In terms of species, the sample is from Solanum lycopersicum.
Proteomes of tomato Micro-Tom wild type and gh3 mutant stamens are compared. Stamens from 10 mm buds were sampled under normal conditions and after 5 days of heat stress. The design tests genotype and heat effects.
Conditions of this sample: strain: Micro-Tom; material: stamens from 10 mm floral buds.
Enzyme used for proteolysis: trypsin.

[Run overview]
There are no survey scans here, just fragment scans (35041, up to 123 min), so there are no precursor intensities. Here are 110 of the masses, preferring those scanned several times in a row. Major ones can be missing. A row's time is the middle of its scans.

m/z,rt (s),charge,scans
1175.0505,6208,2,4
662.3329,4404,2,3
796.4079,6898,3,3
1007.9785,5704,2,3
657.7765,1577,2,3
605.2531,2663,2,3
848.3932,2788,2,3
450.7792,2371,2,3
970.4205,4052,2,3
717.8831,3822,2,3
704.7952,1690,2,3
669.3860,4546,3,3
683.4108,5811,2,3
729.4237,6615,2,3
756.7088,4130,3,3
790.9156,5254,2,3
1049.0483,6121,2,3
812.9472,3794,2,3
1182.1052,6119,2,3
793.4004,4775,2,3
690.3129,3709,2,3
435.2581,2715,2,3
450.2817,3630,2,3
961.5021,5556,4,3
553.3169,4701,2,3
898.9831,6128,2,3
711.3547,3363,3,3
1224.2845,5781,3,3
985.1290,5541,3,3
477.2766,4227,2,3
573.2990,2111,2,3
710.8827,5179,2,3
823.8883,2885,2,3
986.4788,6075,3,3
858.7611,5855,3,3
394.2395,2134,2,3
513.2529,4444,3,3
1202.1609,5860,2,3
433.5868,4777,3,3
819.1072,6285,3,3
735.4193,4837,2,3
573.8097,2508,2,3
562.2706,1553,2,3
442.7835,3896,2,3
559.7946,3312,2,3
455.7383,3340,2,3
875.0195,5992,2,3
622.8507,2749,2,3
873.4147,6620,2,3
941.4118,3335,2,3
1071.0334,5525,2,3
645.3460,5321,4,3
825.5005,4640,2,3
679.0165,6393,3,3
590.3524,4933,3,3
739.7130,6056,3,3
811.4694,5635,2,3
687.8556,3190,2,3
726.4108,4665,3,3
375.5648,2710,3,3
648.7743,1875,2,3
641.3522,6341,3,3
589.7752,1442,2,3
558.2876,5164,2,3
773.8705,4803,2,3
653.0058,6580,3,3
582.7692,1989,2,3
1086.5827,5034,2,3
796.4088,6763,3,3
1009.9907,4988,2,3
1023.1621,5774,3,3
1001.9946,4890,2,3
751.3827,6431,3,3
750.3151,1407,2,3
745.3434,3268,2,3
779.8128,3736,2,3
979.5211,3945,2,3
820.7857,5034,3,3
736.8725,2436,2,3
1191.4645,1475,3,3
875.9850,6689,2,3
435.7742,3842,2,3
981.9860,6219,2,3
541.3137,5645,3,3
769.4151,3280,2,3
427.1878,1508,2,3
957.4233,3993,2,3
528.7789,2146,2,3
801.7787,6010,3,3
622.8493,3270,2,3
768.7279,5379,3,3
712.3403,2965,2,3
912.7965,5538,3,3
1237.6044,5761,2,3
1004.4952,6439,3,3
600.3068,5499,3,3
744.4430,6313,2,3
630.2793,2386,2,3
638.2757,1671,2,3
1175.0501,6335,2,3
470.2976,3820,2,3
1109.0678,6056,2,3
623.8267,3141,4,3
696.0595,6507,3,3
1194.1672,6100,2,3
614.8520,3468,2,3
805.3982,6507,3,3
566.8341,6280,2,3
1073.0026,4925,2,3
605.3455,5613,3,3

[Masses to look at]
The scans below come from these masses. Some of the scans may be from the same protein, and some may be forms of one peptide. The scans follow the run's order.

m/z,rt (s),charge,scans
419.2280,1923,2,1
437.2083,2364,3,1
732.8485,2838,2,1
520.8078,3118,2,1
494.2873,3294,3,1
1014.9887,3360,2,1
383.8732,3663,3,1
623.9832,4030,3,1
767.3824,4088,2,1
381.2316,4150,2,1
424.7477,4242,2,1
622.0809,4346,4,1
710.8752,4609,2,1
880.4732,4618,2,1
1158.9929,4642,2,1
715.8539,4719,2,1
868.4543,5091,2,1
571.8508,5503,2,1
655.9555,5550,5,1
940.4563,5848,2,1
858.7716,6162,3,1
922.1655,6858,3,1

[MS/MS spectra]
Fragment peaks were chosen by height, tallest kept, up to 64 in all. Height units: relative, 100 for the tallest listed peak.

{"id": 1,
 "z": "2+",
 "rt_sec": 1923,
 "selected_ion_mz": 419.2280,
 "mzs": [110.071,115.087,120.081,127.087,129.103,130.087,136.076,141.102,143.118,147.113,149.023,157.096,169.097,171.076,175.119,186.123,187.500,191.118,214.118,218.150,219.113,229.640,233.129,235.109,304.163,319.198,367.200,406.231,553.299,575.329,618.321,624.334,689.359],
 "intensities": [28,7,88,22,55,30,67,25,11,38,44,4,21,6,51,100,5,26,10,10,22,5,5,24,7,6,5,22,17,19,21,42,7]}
Plausible peptides:
1. NVAFSTAK | 0.99
From: Beta-galactosidase (TBG5, E3UVW7)
Annotated peaks: 147.113: y1, 218.150: y2, 319.198: y3, 406.231: y4, 553.299: y5, 624.334: y6, 214.118: b2, 129.103: y1-H2O, 130.087: y1-NH3, 304.163: y6-NH3^2, 186.123: a2, 191.118: int(AF-CO), 219.113: int(AF), 235.109: int(FS), 120.081: imm. F

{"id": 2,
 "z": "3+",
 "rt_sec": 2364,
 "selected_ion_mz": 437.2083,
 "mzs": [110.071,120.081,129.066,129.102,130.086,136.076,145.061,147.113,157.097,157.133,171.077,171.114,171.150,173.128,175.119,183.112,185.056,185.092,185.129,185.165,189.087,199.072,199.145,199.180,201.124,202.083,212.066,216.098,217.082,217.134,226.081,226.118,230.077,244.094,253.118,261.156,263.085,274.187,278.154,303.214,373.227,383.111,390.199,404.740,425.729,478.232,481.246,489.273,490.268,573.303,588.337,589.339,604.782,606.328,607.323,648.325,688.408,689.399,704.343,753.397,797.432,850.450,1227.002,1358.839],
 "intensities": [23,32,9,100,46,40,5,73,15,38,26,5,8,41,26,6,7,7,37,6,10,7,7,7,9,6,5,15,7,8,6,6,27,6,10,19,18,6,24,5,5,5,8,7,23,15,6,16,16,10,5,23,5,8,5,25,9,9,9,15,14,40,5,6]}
Plausible peptides:
1. TDNEPFKAEMK | 0.99
From: Beta-galactosidase (TBG5, E3UVW7)
Annotated peaks: 147.113: y1, 278.154: y2, 478.232: y4, 606.328: y5, 753.397: y6, 850.450: y7, 425.729: y7^2, 604.782: y10^2, 217.082: b2, 129.102: y1-H2O, 130.086: y1-NH3, 481.246: y8-H2O^2, 199.072: b2-H2O, 189.087: a2, 373.227: int(PFK), 573.303: int(PFKAE), 704.343: int(PFKAEM), 120.081: imm. F

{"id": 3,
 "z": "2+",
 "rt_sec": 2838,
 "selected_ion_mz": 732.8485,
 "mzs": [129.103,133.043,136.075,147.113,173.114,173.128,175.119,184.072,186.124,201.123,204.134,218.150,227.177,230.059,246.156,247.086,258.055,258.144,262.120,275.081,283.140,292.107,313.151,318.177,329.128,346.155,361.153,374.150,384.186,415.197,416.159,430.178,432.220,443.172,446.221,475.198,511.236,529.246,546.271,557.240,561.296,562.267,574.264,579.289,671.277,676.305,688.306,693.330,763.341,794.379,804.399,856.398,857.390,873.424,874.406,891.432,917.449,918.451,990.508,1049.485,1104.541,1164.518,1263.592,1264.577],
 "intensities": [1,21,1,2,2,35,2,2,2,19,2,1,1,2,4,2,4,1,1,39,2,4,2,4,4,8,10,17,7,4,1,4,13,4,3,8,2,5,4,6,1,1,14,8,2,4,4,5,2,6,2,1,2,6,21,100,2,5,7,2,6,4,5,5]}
Plausible peptides:
1. SIC(+57.02)NVPTNFNNGK | 0.99
From: Pistil-specific extensin-like protein (LOC101253344, A0A3Q7F5R2)
Annotated peaks: 147.113: y1, 204.134: y2, 318.177: y3, 432.220: y4, 579.289: y5, 693.330: y6, 794.379: y7, 891.432: y8, 446.221: y8^2, 990.508: y9, 1104.541: y10, 1264.577: y11, 201.123: b2, 361.153: b3, 475.198: b4, 574.264: b5, 129.103: y1-H2O, 186.124: y2-H2O, 415.197: y4-NH3, 562.267: y5-NH3, 676.305: y6-NH3, 873.424: y8-H2O, 874.406: y8-NH3, 557.240: b5-NH3, 173.128: a2, 546.271: a5, 247.086: int(C(+57.02)N-CO), 262.120: int(NF), 275.081: int(C(+57.02)N), 313.151: int(PTN), 374.150: int(C(+57.02)NV), 688.306: int(PTNFNN), 133.043: imm. C(cam)

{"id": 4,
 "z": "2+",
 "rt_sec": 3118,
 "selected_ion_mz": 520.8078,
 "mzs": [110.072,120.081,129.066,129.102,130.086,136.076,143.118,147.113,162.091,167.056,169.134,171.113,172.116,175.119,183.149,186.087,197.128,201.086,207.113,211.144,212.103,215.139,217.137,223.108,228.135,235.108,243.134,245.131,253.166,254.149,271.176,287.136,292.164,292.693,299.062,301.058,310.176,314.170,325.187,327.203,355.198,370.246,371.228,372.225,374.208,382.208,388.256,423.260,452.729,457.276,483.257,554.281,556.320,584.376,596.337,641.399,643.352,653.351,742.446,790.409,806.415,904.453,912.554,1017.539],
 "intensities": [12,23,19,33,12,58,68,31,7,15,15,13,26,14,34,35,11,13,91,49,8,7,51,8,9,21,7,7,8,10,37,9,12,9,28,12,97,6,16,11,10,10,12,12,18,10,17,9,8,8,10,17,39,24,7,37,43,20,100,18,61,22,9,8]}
Plausible peptides:
1. GAGITGPVQLK | 0.99
From: Beta-galactosidase (TBG5, E3UVW7)
Annotated peaks: 147.113: y1, 388.256: y3, 584.376: y5, 292.693: y5^2, 641.399: y6, 742.446: y7, 912.554: y9, 129.066: b2, 186.087: b3, 129.102: y1-H2O, 130.086: y1-NH3, 370.246: y3-H2O, 371.228: y3-NH3, 382.208: b5-H2O, 254.149: int(GPV), 325.187: int(PVQ), 355.198: int(TGPV)
Likely co-fragmented peptide: MLEAVLNHVNHGAR, 3+, precursor 520.94. Ions: 175.119: y1, 245.131: b2, 554.281: y5, 653.351: y6, 790.409: y7, 904.453: y8, 1017.539: y9

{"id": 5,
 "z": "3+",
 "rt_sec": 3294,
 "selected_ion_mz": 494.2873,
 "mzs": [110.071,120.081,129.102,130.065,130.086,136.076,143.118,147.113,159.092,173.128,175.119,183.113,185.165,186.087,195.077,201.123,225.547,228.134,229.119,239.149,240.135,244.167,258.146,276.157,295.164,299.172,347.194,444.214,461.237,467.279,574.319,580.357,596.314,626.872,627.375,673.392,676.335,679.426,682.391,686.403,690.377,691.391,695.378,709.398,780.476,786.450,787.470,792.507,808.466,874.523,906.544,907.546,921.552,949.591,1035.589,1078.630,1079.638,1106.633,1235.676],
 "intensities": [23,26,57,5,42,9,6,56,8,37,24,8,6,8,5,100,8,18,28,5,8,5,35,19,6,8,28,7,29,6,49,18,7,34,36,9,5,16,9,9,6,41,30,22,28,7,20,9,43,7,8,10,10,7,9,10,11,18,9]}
Plausible peptides:
1. VEVRPNLVLNAEK | 0.99
From: glucuronokinase (A0A3Q7FDR2)
Annotated peaks: 147.113: y1, 276.157: y2, 347.194: y3, 461.237: y4, 574.319: y5, 673.392: y6, 626.872: y11^2, 691.391: y12^2, 229.119: b2, 695.378: b6, 808.466: b7, 907.546: b8, 129.102: y1-H2O, 130.086: y1-NH3, 258.146: y2-H2O, 444.214: y4-NH3, 682.391: y12-H2O^2, 201.123: a2, 780.476: a7, 186.087: int(NA), 228.134: int(NL), 299.172: int(LNA), 627.375: y11^2 M+1

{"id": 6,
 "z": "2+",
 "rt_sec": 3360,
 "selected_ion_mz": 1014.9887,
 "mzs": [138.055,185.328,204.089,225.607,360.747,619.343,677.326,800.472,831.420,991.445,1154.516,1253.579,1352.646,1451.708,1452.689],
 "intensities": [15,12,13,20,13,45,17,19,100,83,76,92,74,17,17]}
Plausible peptides:
1. FTGSGGAVVVYC(+57.02)PDGTSQVK | 0.90
From: glucuronokinase (A0A3Q7FDR2)
Annotated peaks: 619.343: y6, 831.420: y8, 991.445: y9, 1154.516: y10, 1253.579: y11, 1352.646: y12, 1451.708: y13, 677.326: b8

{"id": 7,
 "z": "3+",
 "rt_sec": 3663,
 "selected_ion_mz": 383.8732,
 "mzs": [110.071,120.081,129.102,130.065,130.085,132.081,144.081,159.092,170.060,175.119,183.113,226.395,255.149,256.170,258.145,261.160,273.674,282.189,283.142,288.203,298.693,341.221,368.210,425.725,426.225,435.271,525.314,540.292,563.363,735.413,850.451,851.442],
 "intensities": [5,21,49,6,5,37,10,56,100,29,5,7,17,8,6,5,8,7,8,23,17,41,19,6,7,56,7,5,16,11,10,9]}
Plausible peptides:
1. WLDGDKFIR | 0.99
From: glucuronokinase (A0A3Q7FDR2)
Annotated peaks: 175.119: y1, 288.203: y2, 435.271: y3, 563.363: y4, 282.189: y4^2, 735.413: y6, 368.210: y6^2, 850.451: y7, 425.725: y7^2, 273.674: y4-NH3^2, 261.160: int(FI), 120.081: imm. F, 159.092: imm. W, 426.225: y7^2 M+1

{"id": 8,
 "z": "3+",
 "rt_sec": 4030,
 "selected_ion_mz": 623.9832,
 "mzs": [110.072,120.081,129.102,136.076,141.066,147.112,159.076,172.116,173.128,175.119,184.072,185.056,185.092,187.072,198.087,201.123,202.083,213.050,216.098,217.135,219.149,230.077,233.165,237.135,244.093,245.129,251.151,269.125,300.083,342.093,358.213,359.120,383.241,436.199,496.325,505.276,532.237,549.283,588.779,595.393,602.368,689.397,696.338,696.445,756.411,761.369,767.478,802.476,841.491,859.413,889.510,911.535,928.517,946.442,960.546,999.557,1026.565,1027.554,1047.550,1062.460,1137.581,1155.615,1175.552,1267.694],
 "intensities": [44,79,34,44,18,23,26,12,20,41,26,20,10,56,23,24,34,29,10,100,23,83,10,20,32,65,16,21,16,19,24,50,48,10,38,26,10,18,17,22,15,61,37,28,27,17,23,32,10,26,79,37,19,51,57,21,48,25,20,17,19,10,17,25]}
Plausible peptides:
1. NDEPFLQDGSATVLHVK | 0.99
From: Beta-galactosidase (TBG5, E3UVW7)
Annotated peaks: 147.112: y1, 383.241: y3, 496.325: y4, 595.393: y5, 696.445: y6, 767.478: y7, 911.535: y9, 1026.565: y10, 1267.694: y12, 756.411: y14^2, 230.077: b2, 359.120: b3, 129.102: y1-H2O, 505.276: y10-NH3^2, 1137.581: y11-NH3, 213.050: b2-NH3, 342.093: b3-NH3, 202.083: a2, 198.087: int(GSA-H2O), 216.098: int(GSA), 358.213: int(PFL), 110.072: imm. H, 120.081: imm. F

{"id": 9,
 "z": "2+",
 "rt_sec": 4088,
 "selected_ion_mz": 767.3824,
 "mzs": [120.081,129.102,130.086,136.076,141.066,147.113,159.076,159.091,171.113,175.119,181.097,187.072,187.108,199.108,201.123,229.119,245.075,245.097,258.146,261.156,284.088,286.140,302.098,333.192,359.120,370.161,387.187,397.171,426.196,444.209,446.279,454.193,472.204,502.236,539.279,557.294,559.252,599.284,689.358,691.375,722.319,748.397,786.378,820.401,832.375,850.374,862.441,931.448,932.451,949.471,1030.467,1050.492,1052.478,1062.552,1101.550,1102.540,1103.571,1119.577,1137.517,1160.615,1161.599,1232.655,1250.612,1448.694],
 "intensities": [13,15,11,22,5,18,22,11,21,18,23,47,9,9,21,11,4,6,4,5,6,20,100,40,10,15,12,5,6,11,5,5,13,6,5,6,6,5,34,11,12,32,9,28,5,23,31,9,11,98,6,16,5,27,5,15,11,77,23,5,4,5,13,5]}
Plausible peptides:
1. GEDLGLSNGGSTLWK | 0.99
From: Beta-galactosidase (TBG5, E3UVW7)
Annotated peaks: 147.113: y1, 333.192: y2, 446.279: y3, 691.375: y6, 748.397: y7, 862.441: y8, 949.471: y9, 1062.552: y10, 1119.577: y11, 1232.655: y12, 187.072: b2, 302.098: b3, 472.204: b5, 129.102: y1-H2O, 130.086: y1-NH3, 932.451: y9-NH3, 1102.540: y11-NH3, 284.088: b3-H2O, 397.171: b4-H2O, 454.193: b5-H2O, 159.076: a2, 444.209: a5, 171.113: int(LG), 201.123: int(LS), 229.119: int(DL), 245.075: int(ED), 258.146: int(GLS), 286.140: int(DLG), 159.091: imm. W

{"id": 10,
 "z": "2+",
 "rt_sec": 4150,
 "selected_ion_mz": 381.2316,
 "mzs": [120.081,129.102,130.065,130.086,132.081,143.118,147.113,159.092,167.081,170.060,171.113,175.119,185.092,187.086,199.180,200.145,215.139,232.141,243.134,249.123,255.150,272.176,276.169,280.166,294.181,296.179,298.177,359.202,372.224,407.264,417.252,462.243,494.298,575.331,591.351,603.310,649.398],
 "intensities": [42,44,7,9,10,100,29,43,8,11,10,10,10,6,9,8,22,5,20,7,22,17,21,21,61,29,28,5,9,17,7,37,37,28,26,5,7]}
Plausible peptides:
1. GLPSLFK | 0.99
From: Pistil-specific extensin-like protein (LOC101253344, A0A3Q7F5R2)
Annotated peaks: 147.113: y1, 294.181: y2, 407.264: y3, 494.298: y4, 591.351: y5, 296.179: y5^2, 171.113: b2, 129.102: y1-H2O, 130.086: y1-NH3, 276.169: y2-H2O, 143.118: a2, 372.224: prec-H2O^2, 167.081: int(PS-H2O), 185.092: int(PS), 280.166: int(LPS-H2O), 298.177: int(LPS), 120.081: imm. F

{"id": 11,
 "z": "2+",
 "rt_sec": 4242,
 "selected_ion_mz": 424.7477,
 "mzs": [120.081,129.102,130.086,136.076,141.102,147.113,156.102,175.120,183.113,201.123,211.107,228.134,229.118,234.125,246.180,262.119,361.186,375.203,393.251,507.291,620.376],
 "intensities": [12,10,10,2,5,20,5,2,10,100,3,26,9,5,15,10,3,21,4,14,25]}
Plausible peptides:
1. DLINFVK | 0.99
From: Beta-galactosidase (TBG5, E3UVW7)
Annotated peaks: 147.113: y1, 246.180: y2, 393.251: y3, 507.291: y4, 620.376: y5, 229.118: b2, 129.102: y1-H2O, 130.086: y1-NH3, 211.107: b2-H2O, 201.123: a2, 228.134: int(IN), 234.125: int(NF-CO), 262.119: int(NF), 361.186: int(NFV), 375.203: int(INF), 120.081: imm. F

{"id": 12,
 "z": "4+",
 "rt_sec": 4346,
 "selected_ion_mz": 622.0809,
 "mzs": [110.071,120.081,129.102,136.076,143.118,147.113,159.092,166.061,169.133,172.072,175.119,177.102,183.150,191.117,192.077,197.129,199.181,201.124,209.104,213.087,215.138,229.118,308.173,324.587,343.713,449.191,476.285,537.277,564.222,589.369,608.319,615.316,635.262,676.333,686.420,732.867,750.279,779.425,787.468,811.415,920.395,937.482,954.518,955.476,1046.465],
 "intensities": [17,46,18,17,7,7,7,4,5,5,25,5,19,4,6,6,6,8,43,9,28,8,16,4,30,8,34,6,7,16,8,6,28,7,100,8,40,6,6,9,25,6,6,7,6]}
Plausible peptides:
1. AHVQTALTDKNGDFSITPISLTR | 0.99
From: Pistil-specific extensin-like protein (LOC101253344, A0A3Q7F5R2)
Annotated peaks: 175.119: y1, 476.285: y4, 589.369: y5, 686.420: y6, 343.713: y6^2, 787.468: y7, 209.104: b2, 308.173: b3, 537.277: b5, 608.319: b6, 937.482: b9, 676.333: b13^2, 172.072: int(NG), 197.129: int(LT-H2O), 201.124: int(SI), 215.138: int(LT), 110.071: imm. H, 120.081: imm. F

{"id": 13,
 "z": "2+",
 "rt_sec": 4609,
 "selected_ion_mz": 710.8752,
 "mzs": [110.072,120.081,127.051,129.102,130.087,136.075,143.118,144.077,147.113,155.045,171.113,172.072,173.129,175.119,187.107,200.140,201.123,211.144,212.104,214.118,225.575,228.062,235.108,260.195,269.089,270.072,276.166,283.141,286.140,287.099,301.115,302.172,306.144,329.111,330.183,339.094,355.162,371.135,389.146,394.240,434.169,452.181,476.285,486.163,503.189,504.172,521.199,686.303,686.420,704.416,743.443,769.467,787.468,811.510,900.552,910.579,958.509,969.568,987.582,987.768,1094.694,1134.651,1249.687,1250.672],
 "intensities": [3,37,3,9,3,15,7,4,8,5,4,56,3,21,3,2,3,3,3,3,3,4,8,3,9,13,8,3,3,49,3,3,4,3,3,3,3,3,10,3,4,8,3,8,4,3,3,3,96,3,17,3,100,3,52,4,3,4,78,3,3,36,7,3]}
Compared with scan 12, this peptide measures about 1064.56 Da lighter. Recurring here: that scan's y1, y4, y6 and y7.
Plausible peptides:
1. NGDFSITPISLTR | 0.99
From: Pistil-specific extensin-like protein (LOC101253344, A0A3Q7F5R2)
Annotated peaks: 175.119: y1, 276.166: y2, 476.285: y4, 686.420: y6, 787.468: y7, 394.240: y7^2, 900.552: y8, 987.582: y9, 1134.651: y10, 1249.687: y11, 172.072: b2, 287.099: b3, 434.169: b4, 521.199: b5, 969.568: y9-H2O, 155.045: b2-NH3, 269.089: b3-H2O, 270.072: b3-NH3, 503.189: b5-H2O, 504.172: b5-NH3, 144.077: a2, 173.129: int(SI-CO), 201.123: int(SI), 211.144: int(PI), 235.108: int(FS), 302.172: int(SIT), 120.081: imm. F

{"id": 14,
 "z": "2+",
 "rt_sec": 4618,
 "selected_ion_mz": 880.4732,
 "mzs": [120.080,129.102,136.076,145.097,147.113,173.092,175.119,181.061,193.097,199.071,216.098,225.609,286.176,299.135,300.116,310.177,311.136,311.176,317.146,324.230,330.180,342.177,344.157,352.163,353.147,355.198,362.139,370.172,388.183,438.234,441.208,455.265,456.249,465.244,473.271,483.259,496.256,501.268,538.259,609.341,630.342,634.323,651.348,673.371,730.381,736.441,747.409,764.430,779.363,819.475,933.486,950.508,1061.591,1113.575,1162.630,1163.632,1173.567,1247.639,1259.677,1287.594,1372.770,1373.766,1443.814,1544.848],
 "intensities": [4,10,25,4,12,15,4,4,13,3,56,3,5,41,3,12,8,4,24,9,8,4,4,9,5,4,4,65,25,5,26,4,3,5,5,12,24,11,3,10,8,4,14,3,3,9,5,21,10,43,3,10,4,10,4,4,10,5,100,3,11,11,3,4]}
Plausible peptides:
1. SQTALPTNQPLIWYK | 0.99
From: Beta-galactosidase (TBG5, E3UVW7)
Annotated peaks: 147.113: y1, 310.177: y2, 496.256: y3, 609.341: y4, 819.475: y6, 1061.591: y8, 1162.630: y9, 1259.677: y10, 630.342: y10^2, 1372.770: y11, 1443.814: y12, 1544.848: y13, 216.098: b2, 317.146: b3, 388.183: b4, 501.268: b5, 129.102: y1-H2O, 199.071: b2-NH3, 299.135: b3-H2O, 300.116: b3-NH3, 370.172: b4-H2O, 483.259: b5-H2O, 473.271: a5, 145.097: int(TA-CO), 173.092: int(TA), 286.176: int(TAL), 324.230: int(PLI), 344.157: int(TNQ), 441.208: int(PTNQ), 538.259: int(PTNQP), 651.348: int(PTNQPL), 673.371: int(PLIWY), 136.076: imm. Y, 1163.632: y9 M+1, 1373.766: y11 M+1

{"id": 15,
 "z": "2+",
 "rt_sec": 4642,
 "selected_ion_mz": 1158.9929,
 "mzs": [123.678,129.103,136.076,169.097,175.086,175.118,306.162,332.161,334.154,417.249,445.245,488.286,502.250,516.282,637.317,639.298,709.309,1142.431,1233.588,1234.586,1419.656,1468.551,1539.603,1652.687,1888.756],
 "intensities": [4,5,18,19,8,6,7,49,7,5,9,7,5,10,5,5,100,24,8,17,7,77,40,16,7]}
Plausible peptides:
1. FWPAYIAPNDGC(+57.02)TDPC(+57.02)NYR | 0.90
From: Beta-galactosidase (TBG5, E3UVW7)
Annotated peaks: 175.118: y1, 709.309: y5, 1142.431: y9, 1468.551: y12, 1539.603: y13, 1652.687: y14, 334.154: b2, 502.250: b4, 306.162: a2, 169.097: int(PA), 332.161: int(PAY), 445.245: int(PAYI), 516.282: int(PAYIA), 136.076: imm. Y

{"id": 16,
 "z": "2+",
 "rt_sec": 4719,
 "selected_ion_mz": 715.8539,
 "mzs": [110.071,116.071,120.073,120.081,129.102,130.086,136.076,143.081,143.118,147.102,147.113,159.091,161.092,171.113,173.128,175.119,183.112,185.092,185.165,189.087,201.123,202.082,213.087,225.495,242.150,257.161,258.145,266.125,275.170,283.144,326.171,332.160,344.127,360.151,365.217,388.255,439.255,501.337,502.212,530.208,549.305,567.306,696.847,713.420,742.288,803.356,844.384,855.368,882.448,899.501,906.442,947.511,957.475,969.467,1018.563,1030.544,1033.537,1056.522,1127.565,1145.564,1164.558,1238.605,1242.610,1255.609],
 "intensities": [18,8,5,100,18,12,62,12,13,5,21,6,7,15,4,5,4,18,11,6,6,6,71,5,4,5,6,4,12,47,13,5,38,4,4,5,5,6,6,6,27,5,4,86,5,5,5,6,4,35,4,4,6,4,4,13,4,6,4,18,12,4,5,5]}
Plausible peptides:
1. STPDMWPDLIQK | 0.99
From: Beta-galactosidase (TBG5, E3UVW7)
Annotated peaks: 147.113: y1, 275.170: y2, 388.255: y3, 501.337: y4, 713.420: y6, 899.501: y7, 1030.544: y8, 1145.564: y9, 1242.610: y10, 189.087: b2, 129.102: y1-H2O, 130.086: y1-NH3, 257.161: y2-H2O, 1127.565: y9-H2O, 161.092: a2, 258.145: a3, 326.171: int(PDL), 344.127: int(PDM), 439.255: int(PDLI), 530.208: int(PDMW), 742.288: int(PDMWPD), 159.091: imm. W
Likely co-fragmented peptide: FYNSEIHQASFC(+57.02)LPSFAK, 3+, precursor 716.01. Ions: 365.217: y3, 549.305: y5, 1056.522: y9, 1255.609: y11

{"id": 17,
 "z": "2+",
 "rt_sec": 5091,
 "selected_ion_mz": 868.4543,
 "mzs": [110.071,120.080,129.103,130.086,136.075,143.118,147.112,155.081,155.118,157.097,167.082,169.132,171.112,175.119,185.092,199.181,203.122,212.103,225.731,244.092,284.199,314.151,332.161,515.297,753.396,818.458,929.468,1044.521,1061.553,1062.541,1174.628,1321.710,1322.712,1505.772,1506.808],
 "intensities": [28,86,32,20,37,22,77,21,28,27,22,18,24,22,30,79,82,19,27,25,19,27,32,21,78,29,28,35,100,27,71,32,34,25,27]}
Plausible peptides:
1. VMPSFLNETDLQTLK | 0.90
From: glucuronokinase (A0A3Q7FDR2)
Annotated peaks: 147.112: y1, 818.458: y7, 1061.553: y9, 1174.628: y10, 1321.710: y11, 1505.772: y13, 753.396: y13^2, 129.103: y1-H2O, 130.086: y1-NH3, 1044.521: y9-NH3, 203.122: a2, 157.097: int(PS-CO), 167.082: int(PS-H2O), 185.092: int(PS), 244.092: int(NE), 314.151: int(PSF-H2O), 332.161: int(PSF), 120.080: imm. F, 1322.712: y11 M+1

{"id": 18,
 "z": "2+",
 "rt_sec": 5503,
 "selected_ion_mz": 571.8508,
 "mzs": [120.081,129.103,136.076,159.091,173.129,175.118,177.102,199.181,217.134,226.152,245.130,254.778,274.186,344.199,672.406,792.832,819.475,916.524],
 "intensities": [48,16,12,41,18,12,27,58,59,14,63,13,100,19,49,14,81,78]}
Plausible peptides:
1. LIPFVALDVR | 0.99
From: RCK N-terminal domain-containing protein (LOC101246664, A0A3Q7EKS0)
Annotated peaks: 175.118: y1, 274.186: y2, 672.406: y6, 819.475: y7, 916.524: y8, 199.181: a2, 217.134: int(PF-CO), 245.130: int(PF), 344.199: int(PFV), 120.081: imm. F

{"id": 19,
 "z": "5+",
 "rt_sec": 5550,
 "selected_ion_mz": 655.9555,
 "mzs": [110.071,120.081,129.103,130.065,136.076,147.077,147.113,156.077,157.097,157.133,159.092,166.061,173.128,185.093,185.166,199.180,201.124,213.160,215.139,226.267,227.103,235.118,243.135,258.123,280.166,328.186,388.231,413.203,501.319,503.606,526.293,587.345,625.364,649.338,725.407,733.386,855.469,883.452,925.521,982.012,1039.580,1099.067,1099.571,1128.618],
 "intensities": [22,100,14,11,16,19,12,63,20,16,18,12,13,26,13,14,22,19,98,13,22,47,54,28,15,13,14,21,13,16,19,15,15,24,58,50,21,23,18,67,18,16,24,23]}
Plausible peptides:
1. LEPSIDLVIVPHPSHDLVQFNSISHLVNR | 0.90
From: glucuronokinase (A0A3Q7FDR2)
Annotated peaks: 388.231: y3, 501.319: y4, 725.407: y6, 280.166: y7^3, 925.521: y8, 1039.580: y9, 982.012: y17^2, 1099.067: y19^2, 243.135: b2, 649.338: y11-NH3^2, 215.139: a2, 157.097: int(PS-CO), 173.128: int(SI-CO), 185.093: int(PS), 185.166: int(LV-CO), 201.124: int(SI), 213.160: int(LV), 227.103: int(EP), 235.118: int(PH), 328.186: int(DLV), 413.203: int(PSID), 110.071: imm. H, 120.081: imm. F, 1099.571: y19^2 M+1

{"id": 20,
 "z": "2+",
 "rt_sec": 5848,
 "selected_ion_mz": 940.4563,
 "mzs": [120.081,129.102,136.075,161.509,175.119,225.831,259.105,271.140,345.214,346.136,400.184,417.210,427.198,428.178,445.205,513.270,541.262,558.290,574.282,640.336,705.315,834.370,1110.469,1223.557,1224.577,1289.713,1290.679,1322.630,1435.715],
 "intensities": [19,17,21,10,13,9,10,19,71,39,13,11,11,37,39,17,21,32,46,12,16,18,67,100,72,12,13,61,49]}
Plausible peptides:
1. SSGNVLVLFEEMGGDPTK | 0.99
From: Beta-galactosidase (TBG5, E3UVW7)
Annotated peaks: 345.214: y3, 574.282: y6, 705.315: y7, 834.370: y8, 1110.469: y10, 1223.557: y11, 1322.630: y12, 1435.715: y13, 346.136: b4, 445.205: b5, 558.290: b6, 129.102: y1-H2O, 427.198: b5-H2O, 428.178: b5-NH3, 541.262: b6-NH3, 640.336: b7-NH3, 417.210: a5, 259.105: int(SGN), 271.140: int(GNV), 120.081: imm. F

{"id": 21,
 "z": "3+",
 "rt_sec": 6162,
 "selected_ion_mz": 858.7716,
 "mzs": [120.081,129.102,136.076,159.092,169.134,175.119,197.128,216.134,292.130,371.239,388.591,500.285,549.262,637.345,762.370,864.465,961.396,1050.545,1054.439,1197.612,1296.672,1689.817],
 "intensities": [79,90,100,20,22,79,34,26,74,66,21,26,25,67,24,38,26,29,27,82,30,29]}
Plausible peptides:
1. SKDGGLDVIETYVFWNLHEPVR | 0.90
From: Beta-galactosidase (TBG5, E3UVW7)
Annotated peaks: 175.119: y1, 371.239: y3, 500.285: y4, 637.345: y5, 864.465: y7, 1050.545: y8, 1197.612: y9, 1296.672: y10, 1689.817: y13, 216.134: b2, 169.134: int(PV-CO), 197.128: int(PV), 120.081: imm. F, 136.076: imm. Y, 159.092: imm. W

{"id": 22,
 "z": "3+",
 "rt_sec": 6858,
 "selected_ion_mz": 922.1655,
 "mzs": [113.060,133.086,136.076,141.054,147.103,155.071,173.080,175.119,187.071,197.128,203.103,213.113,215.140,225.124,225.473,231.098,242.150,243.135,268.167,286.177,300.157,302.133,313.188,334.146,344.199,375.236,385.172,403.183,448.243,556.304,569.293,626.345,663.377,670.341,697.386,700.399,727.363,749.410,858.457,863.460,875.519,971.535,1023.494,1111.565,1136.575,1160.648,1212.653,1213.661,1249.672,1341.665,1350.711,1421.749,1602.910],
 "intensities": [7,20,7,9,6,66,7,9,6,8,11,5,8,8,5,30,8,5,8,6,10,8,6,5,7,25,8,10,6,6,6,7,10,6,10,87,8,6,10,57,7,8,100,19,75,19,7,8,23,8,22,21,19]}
Plausible peptides:
1. TEATLATGLISATIATLLC(+57.02)YPLDTVR | 0.99
From: Sodium/calcium exchanger membrane region domain-containing protein (A0A3Q7HVM2)
Annotated peaks: 175.119: y1, 375.236: y3, 700.399: y6, 863.460: y7, 1023.494: y8, 1136.575: y9, 1249.672: y10, 1350.711: y11, 1421.749: y12, 231.098: b2, 302.133: b3, 403.183: b4, 858.457: b9, 971.535: b10, 385.172: b4-H2O, 569.293: b6-H2O, 670.341: b7-H2O, 727.363: b8-H2O, 1212.653: b13-H2O, 203.103: a2, 197.128: int(TL-H2O), 215.140: int(TL), 268.167: int(ATL-H2O), 286.177: int(ATL), 136.076: imm. Y, 1213.661: b13-H2O M+1

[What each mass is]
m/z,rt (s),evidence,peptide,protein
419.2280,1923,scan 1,NVAFSTAK,TBG5
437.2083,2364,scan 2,TDNEPFKAEMK,TBG5
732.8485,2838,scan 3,SIC(+57.02)NVPTNFNNGK,Pistil-specific extensin-like protein (A0A3Q7F5R2)
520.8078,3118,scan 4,GAGITGPVQLK,TBG5
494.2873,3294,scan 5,VEVRPNLVLNAEK,glucuronokinase (A0A3Q7FDR2)
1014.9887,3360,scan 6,FTGSGGAVVVYC(+57.02)PDGTSQVK,glucuronokinase (A0A3Q7FDR2)
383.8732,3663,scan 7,WLDGDKFIR,glucuronokinase (A0A3Q7FDR2)
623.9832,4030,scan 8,NDEPFLQDGSATVLHVK,TBG5
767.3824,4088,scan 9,GEDLGLSNGGSTLWK,TBG5
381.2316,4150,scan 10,GLPSLFK,Pistil-specific extensin-like protein (A0A3Q7F5R2)
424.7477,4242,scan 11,DLINFVK,TBG5
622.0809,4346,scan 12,AHVQTALTDKNGDFSITPISLTR,Pistil-specific extensin-like protein (A0A3Q7F5R2)
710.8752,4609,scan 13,NGDFSITPISLTR,Pistil-specific extensin-like protein (A0A3Q7F5R2)
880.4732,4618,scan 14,SQTALPTNQPLIWYK,TBG5
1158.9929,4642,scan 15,FWPAYIAPNDGC(+57.02)TDPC(+57.02)NYR,TBG5
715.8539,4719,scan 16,STPDMWPDLIQK,TBG5
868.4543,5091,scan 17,VMPSFLNETDLQTLK,glucuronokinase (A0A3Q7FDR2)
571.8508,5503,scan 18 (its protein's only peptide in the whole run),LIPFVALDVR,RCK N-terminal domain-containing protein (A0A3Q7EKS0) (rests on one peptide)
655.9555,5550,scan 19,LEPSIDLVIVPHPSHDLVQFNSISHLVNR,glucuronokinase (A0A3Q7FDR2)
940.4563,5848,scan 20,SSGNVLVLFEEMGGDPTK,TBG5
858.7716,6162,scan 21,SKDGGLDVIETYVFWNLHEPVR,TBG5
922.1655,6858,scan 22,TEATLATGLISATIATLLC(+57.02)YPLDTVR,Sodium/calcium exchanger membrane region domain-containing protein (A0A3Q7HVM2)

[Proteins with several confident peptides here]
- Scans 1, 2, 4, 8, 9, 11, 14, 15, 16, 20 and 21: 11 peptides of Beta-galactosidase (TBG5, E3UVW7). These scans cover residues 59-92, 102-108, 148-158, 416-423, 494-510, 572-582, 605-634, 668-686 and 715-732 of its 852 residues.
- Scans 3, 10, 12 and 13: 4 peptides of Pistil-specific extensin-like protein (LOC101253344, A0A3Q7F5R2). These scans cover residues 245-251, 271-293 and 309-321 of its 363 residues.
- Scans 5, 6, 7, 17 and 19: 5 peptides of glucuronokinase (A0A3Q7FDR2). These scans cover residues 41-69, 145-157, 245-253, 318-337 and 355-369 of its 371 residues.